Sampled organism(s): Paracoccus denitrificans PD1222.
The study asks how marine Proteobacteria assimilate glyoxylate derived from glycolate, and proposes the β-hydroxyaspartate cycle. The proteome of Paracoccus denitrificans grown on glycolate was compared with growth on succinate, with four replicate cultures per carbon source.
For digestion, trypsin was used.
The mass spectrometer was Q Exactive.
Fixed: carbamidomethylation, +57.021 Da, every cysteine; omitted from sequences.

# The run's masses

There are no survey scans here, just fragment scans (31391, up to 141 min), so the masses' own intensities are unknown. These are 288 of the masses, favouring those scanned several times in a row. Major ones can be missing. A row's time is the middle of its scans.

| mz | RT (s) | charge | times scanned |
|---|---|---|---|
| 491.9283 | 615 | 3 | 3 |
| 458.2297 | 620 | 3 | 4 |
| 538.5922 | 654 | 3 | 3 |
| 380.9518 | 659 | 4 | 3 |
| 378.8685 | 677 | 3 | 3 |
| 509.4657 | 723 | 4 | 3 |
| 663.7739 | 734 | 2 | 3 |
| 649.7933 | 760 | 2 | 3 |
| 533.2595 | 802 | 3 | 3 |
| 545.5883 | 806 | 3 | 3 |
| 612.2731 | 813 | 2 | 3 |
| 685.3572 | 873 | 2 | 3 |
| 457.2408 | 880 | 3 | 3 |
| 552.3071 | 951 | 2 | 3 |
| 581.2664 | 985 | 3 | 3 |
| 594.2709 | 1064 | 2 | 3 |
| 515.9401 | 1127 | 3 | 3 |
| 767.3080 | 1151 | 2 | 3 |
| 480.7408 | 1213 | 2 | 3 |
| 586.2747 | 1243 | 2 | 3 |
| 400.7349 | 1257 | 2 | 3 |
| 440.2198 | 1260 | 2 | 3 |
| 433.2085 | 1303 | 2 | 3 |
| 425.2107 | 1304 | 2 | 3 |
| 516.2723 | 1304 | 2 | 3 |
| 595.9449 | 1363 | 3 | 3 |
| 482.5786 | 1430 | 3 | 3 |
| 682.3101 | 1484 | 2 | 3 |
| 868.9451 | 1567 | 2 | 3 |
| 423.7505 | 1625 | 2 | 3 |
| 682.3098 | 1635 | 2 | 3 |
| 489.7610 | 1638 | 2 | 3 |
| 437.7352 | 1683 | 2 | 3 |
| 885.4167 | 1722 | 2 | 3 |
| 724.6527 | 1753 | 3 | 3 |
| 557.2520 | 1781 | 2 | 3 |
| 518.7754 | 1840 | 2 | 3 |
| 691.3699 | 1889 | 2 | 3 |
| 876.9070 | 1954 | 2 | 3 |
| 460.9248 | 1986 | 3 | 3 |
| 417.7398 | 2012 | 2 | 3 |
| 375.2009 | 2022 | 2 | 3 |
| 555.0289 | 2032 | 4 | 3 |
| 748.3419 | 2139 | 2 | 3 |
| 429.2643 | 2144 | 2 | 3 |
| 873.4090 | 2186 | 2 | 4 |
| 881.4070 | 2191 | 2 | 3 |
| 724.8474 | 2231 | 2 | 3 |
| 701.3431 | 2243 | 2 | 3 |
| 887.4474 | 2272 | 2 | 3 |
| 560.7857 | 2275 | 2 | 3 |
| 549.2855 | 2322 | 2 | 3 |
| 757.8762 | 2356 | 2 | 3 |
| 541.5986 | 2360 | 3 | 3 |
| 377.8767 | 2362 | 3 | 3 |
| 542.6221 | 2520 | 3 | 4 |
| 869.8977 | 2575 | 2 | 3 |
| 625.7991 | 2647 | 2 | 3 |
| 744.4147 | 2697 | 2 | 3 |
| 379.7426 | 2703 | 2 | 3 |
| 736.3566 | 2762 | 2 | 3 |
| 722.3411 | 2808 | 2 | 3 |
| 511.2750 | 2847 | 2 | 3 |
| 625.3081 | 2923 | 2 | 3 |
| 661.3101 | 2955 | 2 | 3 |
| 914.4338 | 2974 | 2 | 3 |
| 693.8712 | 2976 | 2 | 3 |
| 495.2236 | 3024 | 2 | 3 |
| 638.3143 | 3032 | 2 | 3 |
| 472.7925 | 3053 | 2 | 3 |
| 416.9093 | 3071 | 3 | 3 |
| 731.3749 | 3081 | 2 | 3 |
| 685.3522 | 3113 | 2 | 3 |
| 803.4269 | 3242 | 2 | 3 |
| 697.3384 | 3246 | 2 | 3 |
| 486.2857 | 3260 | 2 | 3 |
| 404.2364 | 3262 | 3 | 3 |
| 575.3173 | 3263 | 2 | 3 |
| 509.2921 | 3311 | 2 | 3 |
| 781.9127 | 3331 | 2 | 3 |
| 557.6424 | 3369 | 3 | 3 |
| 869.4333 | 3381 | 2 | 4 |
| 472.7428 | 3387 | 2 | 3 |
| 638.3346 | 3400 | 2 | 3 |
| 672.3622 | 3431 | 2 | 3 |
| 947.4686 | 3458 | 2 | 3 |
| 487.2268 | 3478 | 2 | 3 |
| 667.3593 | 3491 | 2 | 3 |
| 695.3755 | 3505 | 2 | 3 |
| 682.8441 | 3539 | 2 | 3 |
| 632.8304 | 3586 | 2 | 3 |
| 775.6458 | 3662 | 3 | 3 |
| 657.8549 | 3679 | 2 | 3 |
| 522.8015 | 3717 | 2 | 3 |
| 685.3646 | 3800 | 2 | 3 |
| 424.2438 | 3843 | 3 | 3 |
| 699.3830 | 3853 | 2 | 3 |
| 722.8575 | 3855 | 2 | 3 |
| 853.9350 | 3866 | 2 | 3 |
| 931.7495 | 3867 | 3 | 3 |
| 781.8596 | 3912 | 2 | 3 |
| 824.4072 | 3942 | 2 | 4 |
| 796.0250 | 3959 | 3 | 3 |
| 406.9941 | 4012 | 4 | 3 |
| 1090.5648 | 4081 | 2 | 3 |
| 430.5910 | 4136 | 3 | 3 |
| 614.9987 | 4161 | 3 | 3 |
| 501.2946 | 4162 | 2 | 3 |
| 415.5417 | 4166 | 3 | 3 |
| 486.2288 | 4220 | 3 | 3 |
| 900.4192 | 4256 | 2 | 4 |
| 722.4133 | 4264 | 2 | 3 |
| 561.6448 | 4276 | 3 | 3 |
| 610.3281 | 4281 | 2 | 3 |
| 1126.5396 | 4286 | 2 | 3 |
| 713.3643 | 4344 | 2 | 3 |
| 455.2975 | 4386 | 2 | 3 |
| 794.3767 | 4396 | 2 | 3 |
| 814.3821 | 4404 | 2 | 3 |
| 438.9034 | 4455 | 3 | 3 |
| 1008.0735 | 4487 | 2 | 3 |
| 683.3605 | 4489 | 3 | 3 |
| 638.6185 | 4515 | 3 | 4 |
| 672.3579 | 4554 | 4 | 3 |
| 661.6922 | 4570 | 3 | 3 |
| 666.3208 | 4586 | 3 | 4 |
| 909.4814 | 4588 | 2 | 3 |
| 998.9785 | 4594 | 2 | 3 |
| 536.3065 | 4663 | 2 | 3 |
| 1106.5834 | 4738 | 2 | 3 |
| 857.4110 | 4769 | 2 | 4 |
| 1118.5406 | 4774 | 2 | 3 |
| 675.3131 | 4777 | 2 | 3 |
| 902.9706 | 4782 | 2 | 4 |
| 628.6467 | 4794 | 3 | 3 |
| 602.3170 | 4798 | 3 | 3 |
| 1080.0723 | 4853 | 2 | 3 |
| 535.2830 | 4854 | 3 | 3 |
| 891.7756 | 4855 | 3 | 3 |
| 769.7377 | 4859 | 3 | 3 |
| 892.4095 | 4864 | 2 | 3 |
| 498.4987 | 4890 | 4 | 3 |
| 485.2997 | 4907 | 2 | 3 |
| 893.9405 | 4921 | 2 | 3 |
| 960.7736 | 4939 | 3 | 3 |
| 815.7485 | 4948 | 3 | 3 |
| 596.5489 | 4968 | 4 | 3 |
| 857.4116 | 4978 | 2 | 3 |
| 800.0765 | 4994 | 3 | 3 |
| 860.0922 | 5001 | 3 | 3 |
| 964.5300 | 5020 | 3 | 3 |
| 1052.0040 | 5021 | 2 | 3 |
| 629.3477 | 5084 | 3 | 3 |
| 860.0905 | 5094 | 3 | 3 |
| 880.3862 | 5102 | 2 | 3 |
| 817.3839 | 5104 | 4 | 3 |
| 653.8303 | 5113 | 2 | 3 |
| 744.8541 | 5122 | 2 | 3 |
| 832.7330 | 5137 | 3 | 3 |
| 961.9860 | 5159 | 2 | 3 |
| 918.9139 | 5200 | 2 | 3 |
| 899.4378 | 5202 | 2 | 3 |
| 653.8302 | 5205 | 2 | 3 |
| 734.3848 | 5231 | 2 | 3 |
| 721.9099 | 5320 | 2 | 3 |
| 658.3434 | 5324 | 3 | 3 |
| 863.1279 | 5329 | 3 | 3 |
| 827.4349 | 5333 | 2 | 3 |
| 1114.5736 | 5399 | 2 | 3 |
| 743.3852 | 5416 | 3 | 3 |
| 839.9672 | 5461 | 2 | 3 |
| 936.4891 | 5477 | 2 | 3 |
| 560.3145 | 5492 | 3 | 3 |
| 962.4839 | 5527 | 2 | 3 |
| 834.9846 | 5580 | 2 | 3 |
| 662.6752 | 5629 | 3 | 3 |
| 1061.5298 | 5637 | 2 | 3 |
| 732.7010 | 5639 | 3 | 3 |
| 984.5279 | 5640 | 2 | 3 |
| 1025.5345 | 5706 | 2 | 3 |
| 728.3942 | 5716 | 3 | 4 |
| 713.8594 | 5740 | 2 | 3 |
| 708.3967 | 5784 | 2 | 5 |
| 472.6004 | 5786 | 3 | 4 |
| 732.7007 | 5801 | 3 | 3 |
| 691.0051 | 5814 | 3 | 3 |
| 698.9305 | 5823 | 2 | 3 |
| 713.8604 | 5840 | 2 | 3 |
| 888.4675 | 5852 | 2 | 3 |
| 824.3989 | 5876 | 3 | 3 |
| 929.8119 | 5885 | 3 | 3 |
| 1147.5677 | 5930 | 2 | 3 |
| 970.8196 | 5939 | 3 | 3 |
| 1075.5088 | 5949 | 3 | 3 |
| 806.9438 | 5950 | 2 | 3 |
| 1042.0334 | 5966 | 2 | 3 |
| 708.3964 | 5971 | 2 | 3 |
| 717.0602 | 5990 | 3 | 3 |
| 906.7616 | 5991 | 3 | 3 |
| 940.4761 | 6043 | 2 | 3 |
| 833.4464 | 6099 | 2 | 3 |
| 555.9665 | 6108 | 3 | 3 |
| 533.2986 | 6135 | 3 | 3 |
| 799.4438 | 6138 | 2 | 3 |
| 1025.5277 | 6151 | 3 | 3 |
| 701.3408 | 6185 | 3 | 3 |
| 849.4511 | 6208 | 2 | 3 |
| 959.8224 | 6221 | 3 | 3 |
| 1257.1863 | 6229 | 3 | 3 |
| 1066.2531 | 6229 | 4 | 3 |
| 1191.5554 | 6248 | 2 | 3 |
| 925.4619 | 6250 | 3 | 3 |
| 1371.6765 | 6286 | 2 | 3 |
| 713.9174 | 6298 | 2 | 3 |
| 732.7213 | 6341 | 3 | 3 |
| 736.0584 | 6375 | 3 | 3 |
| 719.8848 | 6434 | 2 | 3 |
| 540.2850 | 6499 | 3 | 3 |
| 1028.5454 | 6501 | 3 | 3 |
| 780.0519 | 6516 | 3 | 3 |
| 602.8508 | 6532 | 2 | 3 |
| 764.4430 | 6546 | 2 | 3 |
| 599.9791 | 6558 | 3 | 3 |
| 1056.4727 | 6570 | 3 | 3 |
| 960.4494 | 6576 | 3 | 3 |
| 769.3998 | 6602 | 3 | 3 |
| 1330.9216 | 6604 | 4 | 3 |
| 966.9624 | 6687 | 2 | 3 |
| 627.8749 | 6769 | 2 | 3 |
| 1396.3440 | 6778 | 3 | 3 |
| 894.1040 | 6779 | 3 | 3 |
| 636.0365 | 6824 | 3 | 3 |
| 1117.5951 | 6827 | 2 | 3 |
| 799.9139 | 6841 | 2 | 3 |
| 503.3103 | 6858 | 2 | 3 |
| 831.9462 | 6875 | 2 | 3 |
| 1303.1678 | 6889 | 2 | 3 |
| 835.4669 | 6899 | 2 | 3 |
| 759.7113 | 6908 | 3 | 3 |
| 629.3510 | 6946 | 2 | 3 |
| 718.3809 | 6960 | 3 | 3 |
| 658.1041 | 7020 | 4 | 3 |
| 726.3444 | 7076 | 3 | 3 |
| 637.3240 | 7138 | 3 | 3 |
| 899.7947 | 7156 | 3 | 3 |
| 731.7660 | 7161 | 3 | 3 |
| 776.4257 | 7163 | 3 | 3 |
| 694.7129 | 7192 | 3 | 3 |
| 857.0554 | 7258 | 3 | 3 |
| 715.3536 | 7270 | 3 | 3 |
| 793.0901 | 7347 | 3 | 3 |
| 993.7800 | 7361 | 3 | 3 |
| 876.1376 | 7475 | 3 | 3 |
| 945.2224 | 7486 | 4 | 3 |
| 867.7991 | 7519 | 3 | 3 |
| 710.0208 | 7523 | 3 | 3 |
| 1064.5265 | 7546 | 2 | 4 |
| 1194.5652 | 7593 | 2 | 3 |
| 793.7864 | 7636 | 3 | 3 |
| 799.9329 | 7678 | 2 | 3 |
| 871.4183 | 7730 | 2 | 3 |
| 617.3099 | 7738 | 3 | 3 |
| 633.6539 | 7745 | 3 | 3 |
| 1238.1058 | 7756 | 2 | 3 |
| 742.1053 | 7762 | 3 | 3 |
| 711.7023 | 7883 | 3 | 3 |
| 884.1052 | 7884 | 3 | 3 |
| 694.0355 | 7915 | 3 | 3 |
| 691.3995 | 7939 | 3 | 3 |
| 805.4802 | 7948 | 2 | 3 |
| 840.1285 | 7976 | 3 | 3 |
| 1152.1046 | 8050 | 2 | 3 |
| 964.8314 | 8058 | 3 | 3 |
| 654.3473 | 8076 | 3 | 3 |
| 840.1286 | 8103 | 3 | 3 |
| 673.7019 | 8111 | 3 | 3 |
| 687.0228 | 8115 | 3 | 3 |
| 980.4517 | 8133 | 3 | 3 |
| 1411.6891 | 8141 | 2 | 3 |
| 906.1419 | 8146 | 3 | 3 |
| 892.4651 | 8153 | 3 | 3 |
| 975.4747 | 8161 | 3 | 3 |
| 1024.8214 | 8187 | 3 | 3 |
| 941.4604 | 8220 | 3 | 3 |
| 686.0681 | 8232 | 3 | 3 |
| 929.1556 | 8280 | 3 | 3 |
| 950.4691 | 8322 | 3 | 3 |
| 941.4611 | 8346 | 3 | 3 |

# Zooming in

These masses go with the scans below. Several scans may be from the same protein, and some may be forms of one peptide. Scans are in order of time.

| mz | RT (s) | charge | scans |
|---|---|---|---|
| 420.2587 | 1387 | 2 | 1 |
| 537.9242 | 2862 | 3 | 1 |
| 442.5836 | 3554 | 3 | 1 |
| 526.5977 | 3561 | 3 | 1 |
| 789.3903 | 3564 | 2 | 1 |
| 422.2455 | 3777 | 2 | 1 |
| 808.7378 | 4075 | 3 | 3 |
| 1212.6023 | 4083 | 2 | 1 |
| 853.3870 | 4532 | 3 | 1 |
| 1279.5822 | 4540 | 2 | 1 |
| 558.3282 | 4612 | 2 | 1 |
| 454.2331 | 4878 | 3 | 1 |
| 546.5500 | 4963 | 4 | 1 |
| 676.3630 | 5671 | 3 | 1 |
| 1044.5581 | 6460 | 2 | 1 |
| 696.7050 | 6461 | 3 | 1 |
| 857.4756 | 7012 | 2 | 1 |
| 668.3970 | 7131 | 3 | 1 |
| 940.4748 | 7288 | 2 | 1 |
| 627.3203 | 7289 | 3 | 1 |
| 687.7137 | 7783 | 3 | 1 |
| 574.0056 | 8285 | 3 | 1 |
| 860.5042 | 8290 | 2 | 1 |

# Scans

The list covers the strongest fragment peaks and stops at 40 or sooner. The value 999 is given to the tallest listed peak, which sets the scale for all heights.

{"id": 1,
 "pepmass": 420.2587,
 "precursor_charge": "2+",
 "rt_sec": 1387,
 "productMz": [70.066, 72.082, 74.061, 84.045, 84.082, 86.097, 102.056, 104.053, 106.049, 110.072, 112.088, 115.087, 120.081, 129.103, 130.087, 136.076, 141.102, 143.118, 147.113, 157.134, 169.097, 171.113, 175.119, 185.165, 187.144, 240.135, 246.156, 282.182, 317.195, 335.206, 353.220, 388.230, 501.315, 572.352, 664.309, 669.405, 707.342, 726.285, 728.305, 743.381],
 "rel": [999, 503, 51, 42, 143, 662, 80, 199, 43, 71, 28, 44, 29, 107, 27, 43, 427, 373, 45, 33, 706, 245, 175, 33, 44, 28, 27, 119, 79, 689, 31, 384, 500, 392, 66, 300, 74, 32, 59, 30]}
Fragment annotation:
175.119  y1 +R
246.156  y2 +A
317.195  y3 +A
388.230  y4 +A
501.315  y5 +I
572.352  y6 +A
669.405  y7 +P
335.206  y7(2+)
171.113  b2 +VA
143.118  a2
141.102  internal-AP-28
169.097  internal-AP
240.135  internal-APA
282.182  internal-PAI
353.220  internal-APAI
70.066  imm. P
72.082  imm. V
86.097  imm. L/I
112.088  imm. R-17
Best hit: VAPAIAAAR
Reliability: secure, 99%

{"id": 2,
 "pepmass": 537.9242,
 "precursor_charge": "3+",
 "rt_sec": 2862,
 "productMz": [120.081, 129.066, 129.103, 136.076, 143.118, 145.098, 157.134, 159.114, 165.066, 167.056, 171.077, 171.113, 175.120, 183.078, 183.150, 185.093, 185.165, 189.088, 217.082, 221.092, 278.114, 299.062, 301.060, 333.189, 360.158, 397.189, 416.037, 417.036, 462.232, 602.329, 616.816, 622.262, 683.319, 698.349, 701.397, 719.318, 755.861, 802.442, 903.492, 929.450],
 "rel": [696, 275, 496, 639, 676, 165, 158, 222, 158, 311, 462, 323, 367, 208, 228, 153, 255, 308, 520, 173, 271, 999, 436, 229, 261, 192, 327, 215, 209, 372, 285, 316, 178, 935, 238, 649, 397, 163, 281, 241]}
Fragment annotation:
175.120  y1 +R
333.189  y3 +TG
462.232  y4 +E
622.262  y5 +C
719.318  y6 +P
360.158  y6(2+)
929.450  y8 +PI
616.816  y10(2+) +FR
698.349  y11(2+) +Y
755.861  y12(2+) +D
217.082  b2 +TD
683.319  b5 +YFR
189.088  a2
120.081  imm. F
136.076  imm. Y
Best hit: TDYFRPIPCETGR
Reliability: secure, 99%
Likely also present: GITTVQDALR (2+, m/z 537.30): b2 171.113, y5 602.329, y6 701.397, y7 802.442, y8 903.492

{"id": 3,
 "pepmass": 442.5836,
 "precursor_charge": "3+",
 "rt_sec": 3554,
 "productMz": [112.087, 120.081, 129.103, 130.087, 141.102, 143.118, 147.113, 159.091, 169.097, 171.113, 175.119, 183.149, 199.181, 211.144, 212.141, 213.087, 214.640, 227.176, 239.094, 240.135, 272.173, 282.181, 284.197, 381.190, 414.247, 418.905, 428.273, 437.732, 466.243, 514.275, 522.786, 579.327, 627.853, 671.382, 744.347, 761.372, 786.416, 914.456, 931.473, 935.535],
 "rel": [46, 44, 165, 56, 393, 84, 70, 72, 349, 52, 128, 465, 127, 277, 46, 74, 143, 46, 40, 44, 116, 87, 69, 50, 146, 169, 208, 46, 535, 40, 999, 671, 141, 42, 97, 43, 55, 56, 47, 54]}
Fragment annotation:
175.119  y1 +R
272.173  y2 +P
428.273  y3 +R
214.640  y3(2+)
761.372  y6 +SMD
381.190  y6(2+)
437.732  y7(2+) +L
931.473  y8 +G
466.243  y8(2+)
522.786  y9(2+) +L
579.327  y10(2+) +L
627.853  y11(2+) +P
418.905  y11(3+)
169.097  b2 +AP
282.181  b3 +L
744.347  y6-17
914.456  y8-17
514.275  y9-17(2+)
141.102  a2
143.118  internal-LG-28
171.113  internal-LG
183.149  internal-PL-28
199.181  internal-LL-28
211.144  internal-PL
227.176  internal-LL
284.197  internal-LLG
112.087  imm. R-17
Best hit: APLLGLSMDRPR
Reliability: secure, 99%

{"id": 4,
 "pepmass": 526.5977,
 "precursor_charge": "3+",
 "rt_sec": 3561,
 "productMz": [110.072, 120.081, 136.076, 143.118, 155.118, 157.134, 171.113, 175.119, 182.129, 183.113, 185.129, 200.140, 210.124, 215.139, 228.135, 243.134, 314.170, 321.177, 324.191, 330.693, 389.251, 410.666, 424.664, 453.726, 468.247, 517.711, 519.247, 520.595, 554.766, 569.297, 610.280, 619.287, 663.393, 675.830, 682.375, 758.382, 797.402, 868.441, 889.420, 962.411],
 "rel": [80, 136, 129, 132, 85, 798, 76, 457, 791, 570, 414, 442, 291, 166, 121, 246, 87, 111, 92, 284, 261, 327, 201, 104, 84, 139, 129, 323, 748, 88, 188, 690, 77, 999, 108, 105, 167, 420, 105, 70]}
Fragment annotation:
175.119  y1 +R
389.251  y3 +TL
330.693  y5(2+) +RD
453.726  y7(2+) +MD
519.247  y8(2+) +M
554.766  y9(2+) +A
619.287  y10(2+) +E
675.830  y11(2+) +L
228.135  b2 +QV
758.382  y6-17
889.420  y7-17
610.280  y10-18(2+)
210.124  b2-18
324.191  b3-17
200.140  a2
520.595  precursor-18(3+)
215.139  internal-TL
243.134  internal-LE
314.170  internal-LEA
Best hit: QVLEAMMDRDTLR
Reliability: secure, 99%
Likely also present: ALADLTFSSK (2+, m/z 526.79): b2 185.129, y3 321.177, y4 468.247, y5 569.297, y6 682.375, y7 797.402, y8 868.441

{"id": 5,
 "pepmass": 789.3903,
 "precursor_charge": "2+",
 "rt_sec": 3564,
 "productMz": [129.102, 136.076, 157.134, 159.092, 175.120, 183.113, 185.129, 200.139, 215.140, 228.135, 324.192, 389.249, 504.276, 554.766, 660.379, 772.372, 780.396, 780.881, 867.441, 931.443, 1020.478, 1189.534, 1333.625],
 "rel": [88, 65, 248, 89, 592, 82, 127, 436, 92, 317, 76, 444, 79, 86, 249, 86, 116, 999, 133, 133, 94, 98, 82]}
Same neutral mass as scan 4, at another charge and at about the same time. The peaks in common include scan 4's b2, y1, y3 and y9(2+).
Fragment annotation:
175.120  y1 +R
389.249  y3 +TL
504.276  y4 +D
660.379  y5 +R
554.766  y9(2+)
228.135  b2 +QV
1189.534  b10
1333.625  y11-17
324.192  b3-17
200.139  a2
780.396  precursor-18(2+)
780.881  precursor-17(2+)
215.140  internal-TL
Best hit: QVLEAMMDRDTLR
Reliability: secure, 99%

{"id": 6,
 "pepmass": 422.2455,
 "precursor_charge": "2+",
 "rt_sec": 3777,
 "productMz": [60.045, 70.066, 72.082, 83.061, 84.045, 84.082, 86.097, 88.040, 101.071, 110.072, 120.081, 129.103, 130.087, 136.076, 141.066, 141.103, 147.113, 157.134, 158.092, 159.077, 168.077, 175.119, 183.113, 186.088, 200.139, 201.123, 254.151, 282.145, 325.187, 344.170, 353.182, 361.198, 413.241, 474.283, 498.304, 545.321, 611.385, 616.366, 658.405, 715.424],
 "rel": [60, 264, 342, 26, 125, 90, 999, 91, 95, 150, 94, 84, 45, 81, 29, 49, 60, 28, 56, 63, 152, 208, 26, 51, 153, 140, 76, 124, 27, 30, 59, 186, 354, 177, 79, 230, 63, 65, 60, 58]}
Fragment annotation:
175.119  y1 +R
361.198  y2 +W
474.283  y3 +L
545.321  y4 +A
658.405  y5 +L
715.424  y6 +G
186.088  b2 +QG
344.170  y2-17
168.077  b2-18
282.145  b3-17
353.182  b4-17
101.071  a1
158.092  a2
413.241  precursor-18(2+)
84.045  imm. Q-17
86.097  imm. L/I
Best hit: QGLALWR
Reliability: secure, 99%

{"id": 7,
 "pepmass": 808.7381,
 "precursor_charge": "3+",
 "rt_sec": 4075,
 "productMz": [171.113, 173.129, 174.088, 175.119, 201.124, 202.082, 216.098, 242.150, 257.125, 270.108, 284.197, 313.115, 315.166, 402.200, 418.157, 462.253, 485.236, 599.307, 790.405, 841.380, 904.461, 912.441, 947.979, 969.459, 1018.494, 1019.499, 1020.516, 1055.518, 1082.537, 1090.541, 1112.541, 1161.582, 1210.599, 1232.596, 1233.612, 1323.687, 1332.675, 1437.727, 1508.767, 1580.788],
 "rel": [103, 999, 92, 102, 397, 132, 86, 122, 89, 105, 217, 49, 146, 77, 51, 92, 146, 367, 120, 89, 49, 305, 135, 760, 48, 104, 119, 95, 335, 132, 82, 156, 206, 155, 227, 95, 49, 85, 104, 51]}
Fragment annotation:
175.119  y1 +R
462.253  y4 +GMV
599.307  y5 +H
912.441  y8 +PTD
969.459  y9 +G
485.236  y9(2+)
1082.537  y10 +I
1210.599  y11 +Q
1323.687  y12 +L
1437.727  y13 +N
1508.767  y14 +A
790.405  y15(2+) +A
904.461  y17(2+) +DI
947.979  y18(2+) +S
1055.518  y20(2+) +SQ
1112.541  y21(2+) +N
201.124  b2 +SI
315.166  b3 +N
402.200  b4 +S
173.129  a2
171.113  internal-IG
174.088  internal-NS-28
202.082  internal-NS
216.098  internal-SQ
242.150  internal-LQ
257.125  internal-AAN
418.157  internal-SQSD
Best hit: SINSQSDIAANLQIGPTDHGMVR
Reliability: secure, 99%

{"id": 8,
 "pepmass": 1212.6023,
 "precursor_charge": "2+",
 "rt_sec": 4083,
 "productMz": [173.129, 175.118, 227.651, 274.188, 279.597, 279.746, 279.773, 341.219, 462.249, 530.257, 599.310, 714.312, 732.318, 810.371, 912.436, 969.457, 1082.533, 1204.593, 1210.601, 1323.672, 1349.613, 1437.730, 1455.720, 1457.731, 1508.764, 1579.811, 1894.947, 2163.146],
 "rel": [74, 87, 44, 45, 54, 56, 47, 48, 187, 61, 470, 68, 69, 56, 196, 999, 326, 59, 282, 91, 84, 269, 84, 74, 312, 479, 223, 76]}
The same neutral mass as scan 7, at another charge and at about the same time. Shared peaks include that scan's y5, y8, y9, y10, y11, y12, y13 and y14.
Fragment annotation:
175.118  y1 +R
274.188  y2 +V
462.249  y4 +GM
599.310  y5 +H
912.436  y8 +PTD
969.457  y9 +G
1082.533  y10 +I
1210.601  y11 +Q
1323.672  y12 +L
1437.730  y13 +N
1508.764  y14 +A
1579.811  y15 +A
1894.947  y18 +SDI
530.257  b5
732.318  b7 +SD
714.312  b7-18
173.129  a2
Best hit: SINSQSDIAANLQIGPTDHGMVR
Reliability: secure, 99%

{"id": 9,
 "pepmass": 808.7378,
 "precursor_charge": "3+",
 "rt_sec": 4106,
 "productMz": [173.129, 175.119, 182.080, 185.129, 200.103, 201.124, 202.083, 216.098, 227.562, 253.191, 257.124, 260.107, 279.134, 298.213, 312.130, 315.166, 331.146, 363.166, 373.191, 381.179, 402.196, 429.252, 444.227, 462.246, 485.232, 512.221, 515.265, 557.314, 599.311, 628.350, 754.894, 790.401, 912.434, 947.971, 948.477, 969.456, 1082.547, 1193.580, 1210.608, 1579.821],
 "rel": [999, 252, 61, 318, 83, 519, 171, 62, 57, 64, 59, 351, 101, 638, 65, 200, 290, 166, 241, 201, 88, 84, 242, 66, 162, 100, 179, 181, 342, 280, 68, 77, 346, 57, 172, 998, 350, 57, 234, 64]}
The same precursor as scan 7. Shared peaks include scan 7's y5, y8, y9, y9(2+), y10, y11, y15(2+) and y18(2+).
Fragment annotation:
175.119  y1 +R
462.246  y4 +GMV
599.311  y5 +H
912.434  y8 +PTD
969.456  y9 +G
485.232  y9(2+)
1082.547  y10 +I
1210.608  y11 +Q
754.894  y14(2+) +ANL
1579.821  y15 +A
790.401  y15(2+)
947.971  y18(2+) +SDI
201.124  b2 +SI
315.166  b3 +N
402.196  b4 +S
1193.580  y11-17
173.129  a2
185.129  internal-IA
202.083  internal-NS
216.098  internal-SQ
257.124  internal-AAN
Best hit: SINSQSDIAANLQIGPTDHGMVR
Reliability: secure, 99%

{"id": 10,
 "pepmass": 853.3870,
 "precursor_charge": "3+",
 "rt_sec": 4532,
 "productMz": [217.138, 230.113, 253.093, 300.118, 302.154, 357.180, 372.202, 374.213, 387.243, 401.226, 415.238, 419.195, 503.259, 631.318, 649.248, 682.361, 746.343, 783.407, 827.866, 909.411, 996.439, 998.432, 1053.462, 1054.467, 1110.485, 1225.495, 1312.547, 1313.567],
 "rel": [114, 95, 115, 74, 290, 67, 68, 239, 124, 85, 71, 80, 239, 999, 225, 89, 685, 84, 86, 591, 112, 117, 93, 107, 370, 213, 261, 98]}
Fragment annotation:
374.213  y3 +QAR
503.259  y4 +E
631.318  y6 +GA
746.343  y7 +D
909.411  y8 +Y
996.439  y9 +S
1053.462  y10 +G
1110.485  y11 +G
1312.547  y13 +SD
302.154  b3 +IMG
415.238  b4 +I
682.361  b7-17
783.407  b8-17
217.138  a2
387.243  a4
300.118  internal-PDS
649.248  internal-PDSFSD
1054.467  y10 M+1
Best hit: IMGIVNATPDSFSDGGSYDGAEQAR
Reliability: secure, 99%

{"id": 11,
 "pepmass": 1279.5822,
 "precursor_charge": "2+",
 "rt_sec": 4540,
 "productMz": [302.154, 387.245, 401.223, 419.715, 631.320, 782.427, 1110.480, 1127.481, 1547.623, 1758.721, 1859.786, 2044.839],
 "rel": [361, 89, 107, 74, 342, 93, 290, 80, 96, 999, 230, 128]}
The same neutral mass as scan 10, at another charge and at about the same time. The peaks in common include that scan's b3, y6 and y11.
Fragment annotation:
631.320  y6
1110.480  y11
1758.721  y17
1859.786  y18 +T
2044.839  y20 +NA
302.154  b3 +IMG
782.427  b8-18
401.223  internal-MGIV
Best hit: IMGIVNATPDSFSDGGSYDGAEQAR
Reliability: probable, 90%

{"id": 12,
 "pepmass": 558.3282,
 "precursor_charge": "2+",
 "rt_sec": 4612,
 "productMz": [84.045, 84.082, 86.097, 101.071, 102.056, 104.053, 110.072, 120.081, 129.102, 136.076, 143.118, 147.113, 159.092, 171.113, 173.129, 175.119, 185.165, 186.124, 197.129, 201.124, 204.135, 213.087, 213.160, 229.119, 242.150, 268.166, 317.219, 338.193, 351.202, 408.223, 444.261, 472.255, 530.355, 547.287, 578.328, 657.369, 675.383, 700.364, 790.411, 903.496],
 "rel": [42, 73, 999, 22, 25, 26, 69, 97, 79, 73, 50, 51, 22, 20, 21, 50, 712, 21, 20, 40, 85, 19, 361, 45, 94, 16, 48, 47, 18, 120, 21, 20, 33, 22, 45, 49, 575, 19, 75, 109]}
Fragment annotation:
147.113  y1 +K
204.135  y2 +G
351.202  y3 +F
408.223  y4 +G
578.328  y6 +GI
675.383  y7 +P
338.193  y7(2+)
790.411  y8 +D
903.496  y9 +I
213.160  b2 +IV
129.102  y1-18
186.124  y2-18
185.165  a2
143.118  internal-GI-28
171.113  internal-GI
201.124  internal-ID-28
213.087  internal-DP
229.119  internal-ID
268.166  internal-PGI
472.255  internal-PGIGF
84.082  imm. K-17
86.097  imm. L/I
120.081  imm. F
Best hit: IVIDPGIGFGK
Reliability: secure, 99%

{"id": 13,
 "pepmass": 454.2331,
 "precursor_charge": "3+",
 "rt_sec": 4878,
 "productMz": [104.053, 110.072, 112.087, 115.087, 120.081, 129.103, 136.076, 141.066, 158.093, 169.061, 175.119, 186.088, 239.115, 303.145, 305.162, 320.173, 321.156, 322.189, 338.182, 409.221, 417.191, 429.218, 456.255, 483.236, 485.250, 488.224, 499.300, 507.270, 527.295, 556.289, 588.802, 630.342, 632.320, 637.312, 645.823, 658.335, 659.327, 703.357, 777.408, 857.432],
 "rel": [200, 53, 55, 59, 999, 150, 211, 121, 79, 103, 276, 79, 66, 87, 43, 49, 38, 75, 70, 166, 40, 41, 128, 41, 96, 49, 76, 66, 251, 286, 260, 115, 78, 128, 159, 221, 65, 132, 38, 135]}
Fragment annotation:
175.119  y1 +R
338.182  y2 +Y
409.221  y3 +A
556.289  y4 +F
703.357  y5 +F
456.255  b4
527.295  b5 +A
658.335  b6 +M
158.093  y1-17
320.173  y2-18
321.156  y2-17
499.300  a5
630.342  a6
104.053  imm. M
112.087  imm. R-17
120.081  imm. F
136.076  imm. Y
Best hit: RGIEAMFFAYR
Reliability: secure, 99%

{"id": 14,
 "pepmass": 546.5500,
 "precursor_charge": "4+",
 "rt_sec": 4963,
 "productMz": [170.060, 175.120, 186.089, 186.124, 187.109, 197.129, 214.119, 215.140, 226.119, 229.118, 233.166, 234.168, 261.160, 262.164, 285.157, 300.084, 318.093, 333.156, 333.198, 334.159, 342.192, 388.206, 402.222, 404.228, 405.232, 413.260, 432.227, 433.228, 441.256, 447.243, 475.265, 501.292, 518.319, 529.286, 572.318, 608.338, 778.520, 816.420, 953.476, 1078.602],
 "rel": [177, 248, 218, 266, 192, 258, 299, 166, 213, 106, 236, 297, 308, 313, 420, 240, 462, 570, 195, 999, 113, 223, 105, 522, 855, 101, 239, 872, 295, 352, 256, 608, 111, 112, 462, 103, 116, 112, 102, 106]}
Fragment annotation:
175.120  y1 +R
404.228  y3 +QT
475.265  y4 +A
572.318  y5 +P
342.192  b3 +RGQ
441.256  b4 +V
1078.602  b9
608.338  b10(2+) +H
Best hit: RGQVLFTYLHLAPDPAQTR
Reliability: probable, 90%

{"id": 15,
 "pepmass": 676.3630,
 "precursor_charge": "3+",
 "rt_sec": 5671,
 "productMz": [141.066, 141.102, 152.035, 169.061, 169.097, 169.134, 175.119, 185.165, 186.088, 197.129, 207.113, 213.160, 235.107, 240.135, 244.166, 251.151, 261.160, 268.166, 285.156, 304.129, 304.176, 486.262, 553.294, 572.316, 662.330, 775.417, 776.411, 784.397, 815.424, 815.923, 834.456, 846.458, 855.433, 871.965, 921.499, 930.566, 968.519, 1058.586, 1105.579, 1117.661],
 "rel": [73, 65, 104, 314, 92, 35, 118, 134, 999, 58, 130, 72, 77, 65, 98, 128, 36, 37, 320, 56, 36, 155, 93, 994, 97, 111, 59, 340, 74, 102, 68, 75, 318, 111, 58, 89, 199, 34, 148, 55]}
Against scan 14, this peptide measures about 156.10 Da lighter. The peaks in common include scan 14's y1 and y5. Moved by the same mass: scan 14's b3 to 186.088 (b2 here), b4 to 285.156 (b3 here).
Fragment annotation:
175.119  y1 +R
572.316  y5
784.397  y7 +PD
855.433  y8 +A
968.519  y9 +L
1105.579  y10 +H
553.294  y10(2+)
815.424  y14(2+)
871.965  y15(2+) +L
921.499  y16(2+) +V
186.088  b2 +GQ
285.156  b3 +V
169.061  b2-17
141.102  internal-AP-28
169.097  internal-AP
185.165  internal-VL-28
213.160  internal-VL
251.151  internal-LH
261.160  internal-LF
815.923  y14(2+) M+1
Best hit: GQVLFTYLHLAPDPAQTR
Reliability: secure, 99%

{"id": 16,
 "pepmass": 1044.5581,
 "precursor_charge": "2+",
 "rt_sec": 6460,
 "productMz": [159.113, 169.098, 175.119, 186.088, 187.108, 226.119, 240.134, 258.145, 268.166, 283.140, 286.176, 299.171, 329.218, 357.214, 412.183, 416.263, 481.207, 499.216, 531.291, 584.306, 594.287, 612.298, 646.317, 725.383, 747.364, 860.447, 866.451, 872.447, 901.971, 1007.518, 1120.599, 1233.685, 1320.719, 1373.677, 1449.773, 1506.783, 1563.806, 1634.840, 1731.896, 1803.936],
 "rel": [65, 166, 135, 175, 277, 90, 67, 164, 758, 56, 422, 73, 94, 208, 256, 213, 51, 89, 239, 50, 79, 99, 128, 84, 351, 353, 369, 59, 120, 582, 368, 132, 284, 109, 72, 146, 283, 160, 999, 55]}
Fragment annotation:
175.119  y1 +R
416.263  y3 +QL
531.291  y4 +D
646.317  y5 +D
747.364  y6 +T
860.447  y7 +L
1007.518  y8 +F
1120.599  y9 +L
1233.685  y10 +L
1320.719  y11 +S
1449.773  y12 +E
725.383  y12(2+)
1506.783  y13 +G
1563.806  y14 +G
1634.840  y15 +A
1731.896  y16 +P
866.451  y16(2+)
901.971  y17(2+) +A
187.108  b2 +VS
286.176  b3 +V
357.214  b4 +A
169.098  b2-18
268.166  b3-18
159.113  a2
329.218  a4
186.088  internal-AGG
226.119  internal-PAG
240.134  internal-APA
258.145  internal-SVA
283.140  internal-PAGG
412.183  internal-PAGGE
499.216  internal-PAGGES
Best hit: VSVAPAGGESLLFLTDDQLR
Reliability: probable, 90%

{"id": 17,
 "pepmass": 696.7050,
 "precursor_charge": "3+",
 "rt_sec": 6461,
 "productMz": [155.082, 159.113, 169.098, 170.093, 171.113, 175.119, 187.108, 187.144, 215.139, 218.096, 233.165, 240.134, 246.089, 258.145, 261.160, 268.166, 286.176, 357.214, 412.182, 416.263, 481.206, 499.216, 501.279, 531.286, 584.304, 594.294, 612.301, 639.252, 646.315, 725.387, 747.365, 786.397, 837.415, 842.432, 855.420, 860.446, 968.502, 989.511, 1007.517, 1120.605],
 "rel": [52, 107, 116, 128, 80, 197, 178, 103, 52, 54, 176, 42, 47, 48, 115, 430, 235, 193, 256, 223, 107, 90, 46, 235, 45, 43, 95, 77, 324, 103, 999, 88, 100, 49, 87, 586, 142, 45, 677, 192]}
Same neutral mass as scan 16, at another charge and at about the same time. The peaks in common include that scan's y3, y4, y5, y6, y7, y8, y9 and y12(2+).
Fragment annotation:
175.119  y1 +R
416.263  y3 +QL
531.286  y4 +D
646.315  y5 +D
747.365  y6 +T
860.446  y7 +L
1007.517  y8 +F
1120.605  y9 +L
725.387  y12(2+) +ESL
187.108  b2 +VS
286.176  b3 +V
357.214  b4 +A
855.420  b10
968.502  b11 +L
842.432  y7-18
989.511  y8-18
169.098  b2-18
268.166  b3-18
837.415  b10-18
159.113  a2
171.113  internal-VA
187.144  internal-LT-28
215.139  internal-LT
233.165  internal-LF-28
240.134  internal-APA
258.145  internal-SVA
261.160  internal-LF
412.182  internal-PAGGE
499.216  internal-PAGGES
Best hit: VSVAPAGGESLLFLTDDQLR
Reliability: secure, 99%

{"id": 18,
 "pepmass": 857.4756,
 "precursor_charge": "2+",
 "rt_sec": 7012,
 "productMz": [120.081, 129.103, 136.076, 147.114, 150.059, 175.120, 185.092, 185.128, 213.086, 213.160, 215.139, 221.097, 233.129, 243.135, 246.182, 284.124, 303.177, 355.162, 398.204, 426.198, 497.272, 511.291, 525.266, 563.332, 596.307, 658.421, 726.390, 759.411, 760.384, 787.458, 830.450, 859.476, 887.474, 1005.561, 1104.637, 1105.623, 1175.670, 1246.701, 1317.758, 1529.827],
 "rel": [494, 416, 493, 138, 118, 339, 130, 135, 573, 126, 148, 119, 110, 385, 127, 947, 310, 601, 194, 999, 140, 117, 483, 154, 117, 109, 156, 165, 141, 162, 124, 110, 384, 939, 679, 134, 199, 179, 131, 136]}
Fragment annotation:
147.114  y1 +K
246.182  y2 +V
658.421  y6
787.458  y7 +E
1005.561  y9 +FA
1104.637  y10 +V
1175.670  y11 +A
1246.701  y12 +A
1317.758  y13 +A
1529.827  y15 +PD
185.128  b2 +IA
129.103  y1-18
284.124  internal-APD
355.162  internal-APDA
426.198  internal-PDAAA
525.266  internal-PDAAAV
120.081  imm. F
Best hit: IAPDAAAVFAEADLIVK
Reliability: secure, 99%

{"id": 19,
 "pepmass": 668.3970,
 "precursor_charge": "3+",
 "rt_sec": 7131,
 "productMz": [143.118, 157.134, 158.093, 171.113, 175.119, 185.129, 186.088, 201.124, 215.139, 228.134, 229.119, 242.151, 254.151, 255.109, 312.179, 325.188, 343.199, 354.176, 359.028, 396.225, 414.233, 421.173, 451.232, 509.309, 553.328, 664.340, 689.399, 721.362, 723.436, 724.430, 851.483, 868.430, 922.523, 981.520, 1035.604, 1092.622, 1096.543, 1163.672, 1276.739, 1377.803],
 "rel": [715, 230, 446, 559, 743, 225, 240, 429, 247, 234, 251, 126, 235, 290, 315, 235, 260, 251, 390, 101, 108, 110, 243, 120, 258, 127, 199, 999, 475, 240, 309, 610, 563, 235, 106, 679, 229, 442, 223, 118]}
Fragment annotation:
175.119  y1 +R
312.179  y2 +H
553.328  y4 +QI
723.436  y6 +GI
851.483  y7 +Q
922.523  y8 +A
1035.604  y9 +I
1092.622  y10 +G
1163.672  y11 +A
1276.739  y12 +L
1377.803  y13 +T
689.399  y13(2+)
171.113  b2 +VA
228.134  b3 +G
158.093  y1-17
325.188  y5-17(2+)
143.118  a2
157.134  internal-LA-28
185.129  internal-LA
186.088  internal-QG
215.139  internal-TL
242.151  internal-IQ
343.199  internal-AGTL
Best hit: VAGTLALTLAGIAQGIQIHR
Reliability: secure, 99%

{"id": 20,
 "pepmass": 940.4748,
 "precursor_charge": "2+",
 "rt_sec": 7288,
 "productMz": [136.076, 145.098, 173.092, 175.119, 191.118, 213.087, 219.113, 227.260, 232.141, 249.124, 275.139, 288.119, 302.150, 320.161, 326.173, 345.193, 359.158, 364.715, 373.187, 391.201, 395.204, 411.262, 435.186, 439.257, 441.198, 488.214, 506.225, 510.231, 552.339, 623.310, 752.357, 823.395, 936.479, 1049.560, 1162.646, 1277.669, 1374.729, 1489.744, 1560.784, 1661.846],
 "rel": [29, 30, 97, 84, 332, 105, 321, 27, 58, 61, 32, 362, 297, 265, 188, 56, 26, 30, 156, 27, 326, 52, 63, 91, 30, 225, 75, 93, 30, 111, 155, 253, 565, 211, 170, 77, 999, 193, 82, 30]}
Fragment annotation:
175.119  y1 +R
232.141  y2 +G
395.204  y3 +Y
510.231  y4 +D
623.310  y5 +L
752.357  y6 +E
823.395  y7 +A
936.479  y8 +L
1049.560  y9 +I
1162.646  y10 +L
1277.669  y11 +D
1374.729  y12 +P
1489.744  y13 +D
1560.784  y14 +A
1661.846  y15 +T
219.113  b2 +AF
320.161  b3 +T
391.201  b4 +A
506.225  b5 +D
302.150  b3-18
373.187  b4-18
488.214  b5-18
191.118  a2
145.098  internal-TA-28
173.092  internal-TA
213.087  internal-DP
249.124  internal-FT
288.119  internal-TAD
326.173  internal-PDL
435.186  internal-FTAD
439.257  internal-PDLI
441.198  internal-DPDL
552.339  internal-PDLIL
136.076  imm. Y
Best hit: AFTADPDLILAELDYGR
Reliability: secure, 99%

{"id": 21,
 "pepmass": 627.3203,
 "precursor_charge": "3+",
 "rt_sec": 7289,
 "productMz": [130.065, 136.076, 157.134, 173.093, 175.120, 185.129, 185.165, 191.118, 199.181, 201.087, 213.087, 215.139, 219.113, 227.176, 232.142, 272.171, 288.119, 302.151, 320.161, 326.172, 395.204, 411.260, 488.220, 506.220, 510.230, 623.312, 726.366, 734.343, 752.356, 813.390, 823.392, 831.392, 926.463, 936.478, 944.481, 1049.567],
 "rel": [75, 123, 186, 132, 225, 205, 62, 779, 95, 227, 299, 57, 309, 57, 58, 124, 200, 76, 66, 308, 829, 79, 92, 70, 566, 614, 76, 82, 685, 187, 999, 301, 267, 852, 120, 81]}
Same neutral mass as scan 20, at another charge and at about the same time. Shared peaks include that scan's y2, y3, y4, y5, y6, y7, y8 and y9.
Fragment annotation:
175.120  y1 +R
232.142  y2 +G
395.204  y3 +Y
510.230  y4 +D
623.312  y5 +L
752.356  y6 +E
823.392  y7 +A
936.478  y8 +L
1049.567  y9 +I
219.113  b2 +AF
320.161  b3 +T
506.220  b5 +AD
831.392  b8 +PDL
944.481  b9 +I
734.343  y6-18
302.151  b3-18
488.220  b5-18
813.390  b8-18
926.463  b9-18
191.118  a2
157.134  internal-LA-28
173.093  internal-TA
185.129  internal-LA
199.181  internal-LI-28
201.087  internal-AE
213.087  internal-DP
227.176  internal-LI
288.119  internal-TAD
326.172  internal-PDL
136.076  imm. Y
Best hit: AFTADPDLILAELDYGR
Reliability: secure, 99%

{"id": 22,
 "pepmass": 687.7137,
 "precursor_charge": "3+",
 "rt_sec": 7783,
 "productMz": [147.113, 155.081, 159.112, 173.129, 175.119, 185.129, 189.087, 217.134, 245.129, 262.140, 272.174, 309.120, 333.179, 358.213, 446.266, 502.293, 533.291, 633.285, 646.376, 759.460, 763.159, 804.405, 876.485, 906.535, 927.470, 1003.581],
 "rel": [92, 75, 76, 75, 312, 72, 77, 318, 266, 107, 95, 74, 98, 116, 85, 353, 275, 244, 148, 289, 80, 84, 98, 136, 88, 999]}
Fragment annotation:
147.113  y1 +K
262.140  y2 +D
333.179  y3 +A
446.266  y4 +L
533.291  y5 +S
646.376  y6 +L
759.460  y7 +L
906.535  y8 +F
1003.581  y9 +P
502.293  y9(2+)
189.087  b2 +TS
185.129  internal-AL
217.134  internal-PF-28
245.129  internal-PF
358.213  internal-LPF
Best hit: TSTQALGNATLPFLLSLADK
Reliability: secure, 99%

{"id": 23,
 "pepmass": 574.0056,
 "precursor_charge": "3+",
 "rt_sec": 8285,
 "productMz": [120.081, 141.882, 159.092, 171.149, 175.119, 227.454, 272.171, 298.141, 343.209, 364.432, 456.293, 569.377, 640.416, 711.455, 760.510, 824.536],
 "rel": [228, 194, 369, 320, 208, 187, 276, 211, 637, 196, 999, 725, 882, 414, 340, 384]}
Fragment annotation:
175.119  y1 +R
272.171  y2 +P
343.209  y3 +A
456.293  y4 +I
569.377  y5 +L
640.416  y6 +A
711.455  y7 +A
824.536  y8 +L
171.149  a2
298.141  internal-PEA
Best hit: VVDSVPEAVLAALIAPR
Reliability: secure, 99%

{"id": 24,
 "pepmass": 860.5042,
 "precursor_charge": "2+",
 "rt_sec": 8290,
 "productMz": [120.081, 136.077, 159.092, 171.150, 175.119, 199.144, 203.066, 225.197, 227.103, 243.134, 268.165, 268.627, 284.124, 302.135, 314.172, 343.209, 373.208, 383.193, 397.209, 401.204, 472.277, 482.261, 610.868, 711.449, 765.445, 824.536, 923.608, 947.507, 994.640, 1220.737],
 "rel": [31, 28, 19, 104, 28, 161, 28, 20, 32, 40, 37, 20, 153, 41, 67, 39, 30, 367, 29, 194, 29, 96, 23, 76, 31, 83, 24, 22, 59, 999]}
Same neutral mass as scan 23, in a different charge state and at about the same time. The peaks in common include scan 23's y1, y3, y7 and y8.
Fragment annotation:
175.119  y1 +R
343.209  y3 +AP
711.449  y7
824.536  y8 +L
923.608  y9 +V
994.640  y10 +A
1220.737  y12 +PE
610.868  y12(2+)
199.144  b2 +VV
314.172  b3 +D
401.204  b4 +S
383.193  b4-18
482.261  b5-18
171.150  a2
373.208  a4
203.066  internal-DS
227.103  internal-PE
284.124  internal-VDS-18
302.135  internal-VDS
397.209  internal-VPEA
Best hit: VVDSVPEAVLAALIAPR
Reliability: secure, 99%

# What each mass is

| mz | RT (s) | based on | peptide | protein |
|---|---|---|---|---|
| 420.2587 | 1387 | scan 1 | VAPAIAAAR | Dihydropteroate synthase (A1AZG2) |
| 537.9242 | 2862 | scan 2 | TDYFRPIPCETGR | Dihydropteroate synthase (A1AZG2) |
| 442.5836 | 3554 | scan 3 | APLLGLSMDRPR | Dihydropteroate synthase (A1AZG2) |
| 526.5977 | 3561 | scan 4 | QVLEAMMDRDTLR | Transcriptional regulator, MarR family (A1B594) |
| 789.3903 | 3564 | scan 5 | QVLEAMMDRDTLR | Transcriptional regulator, MarR family (A1B594) |
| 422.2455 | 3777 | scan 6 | QGLALWR | Dihydropteroate synthase (A1AZG2) |
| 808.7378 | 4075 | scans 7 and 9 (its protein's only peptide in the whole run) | SINSQSDIAANLQIGPTDHGMVR | Uncharacterized protein (A1B2A5) (rests on one peptide) |
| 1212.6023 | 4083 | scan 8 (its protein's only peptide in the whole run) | SINSQSDIAANLQIGPTDHGMVR | Uncharacterized protein (A1B2A5) (rests on one peptide) |
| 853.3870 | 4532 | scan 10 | IMGIVNATPDSFSDGGSYDGAEQAR | Dihydropteroate synthase (A1AZG2) |
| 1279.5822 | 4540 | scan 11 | IMGIVNATPDSFSDGGSYDGAEQAR | Dihydropteroate synthase (A1AZG2) |
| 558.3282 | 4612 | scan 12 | IVIDPGIGFGK | Dihydropteroate synthase (A1AZG2) |
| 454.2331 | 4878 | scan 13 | RGIEAMFFAYR | Transcriptional regulator, MarR family (A1B594) |
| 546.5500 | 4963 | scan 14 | RGQVLFTYLHLAPDPAQTR | Alanine dehydrogenase (A1B2T2) |
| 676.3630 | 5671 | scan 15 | GQVLFTYLHLAPDPAQTR | Alanine dehydrogenase (A1B2T2) |
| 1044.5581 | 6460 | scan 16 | VSVAPAGGESLLFLTDDQLR | Transcriptional regulator, MarR family (A1B594) |
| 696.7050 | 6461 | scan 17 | VSVAPAGGESLLFLTDDQLR | Transcriptional regulator, MarR family (A1B594) |
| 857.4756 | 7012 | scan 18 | IAPDAAAVFAEADLIVK | Alanine dehydrogenase (A1B2T2) |
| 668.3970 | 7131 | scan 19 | VAGTLALTLAGIAQGIQIHR | Dihydropteroate synthase (A1AZG2) |
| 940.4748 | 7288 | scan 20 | AFTADPDLILAELDYGR | Transcriptional regulator, MarR family (A1B594) |
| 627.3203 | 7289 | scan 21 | AFTADPDLILAELDYGR | Transcriptional regulator, MarR family (A1B594) |
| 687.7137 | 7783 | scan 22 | TSTQALGNATLPFLLSLADK | Alanine dehydrogenase (A1B2T2) |
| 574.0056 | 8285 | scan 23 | VVDSVPEAVLAALIAPR | Dihydropteroate synthase (A1AZG2) |
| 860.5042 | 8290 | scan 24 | VVDSVPEAVLAALIAPR | Dihydropteroate synthase (A1AZG2) |

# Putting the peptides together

- Scans 1, 2, 3, 6, 10, 11, 12, 19, 23 and 24: 8 peptides of Dihydropteroate synthase (Pden_0544, A1AZG2). These scans cover residues 2-14, 38-91, 124-132, 227-237, 282-301 and 310-316 of its 323 residues.
- Scans 4, 5, 13, 16, 17, 20 and 21: 4 peptides of Transcriptional regulator, MarR family (Pden_2601, A1B594). These scans cover residues 5-52 and 148-160 of its 172 residues.
- Scans 14, 15, 18 and 22: 4 peptides of Alanine dehydrogenase (Pden_1729, A1B2T2). These scans cover residues 57-73, 87-105 and 308-327 of its 372 residues.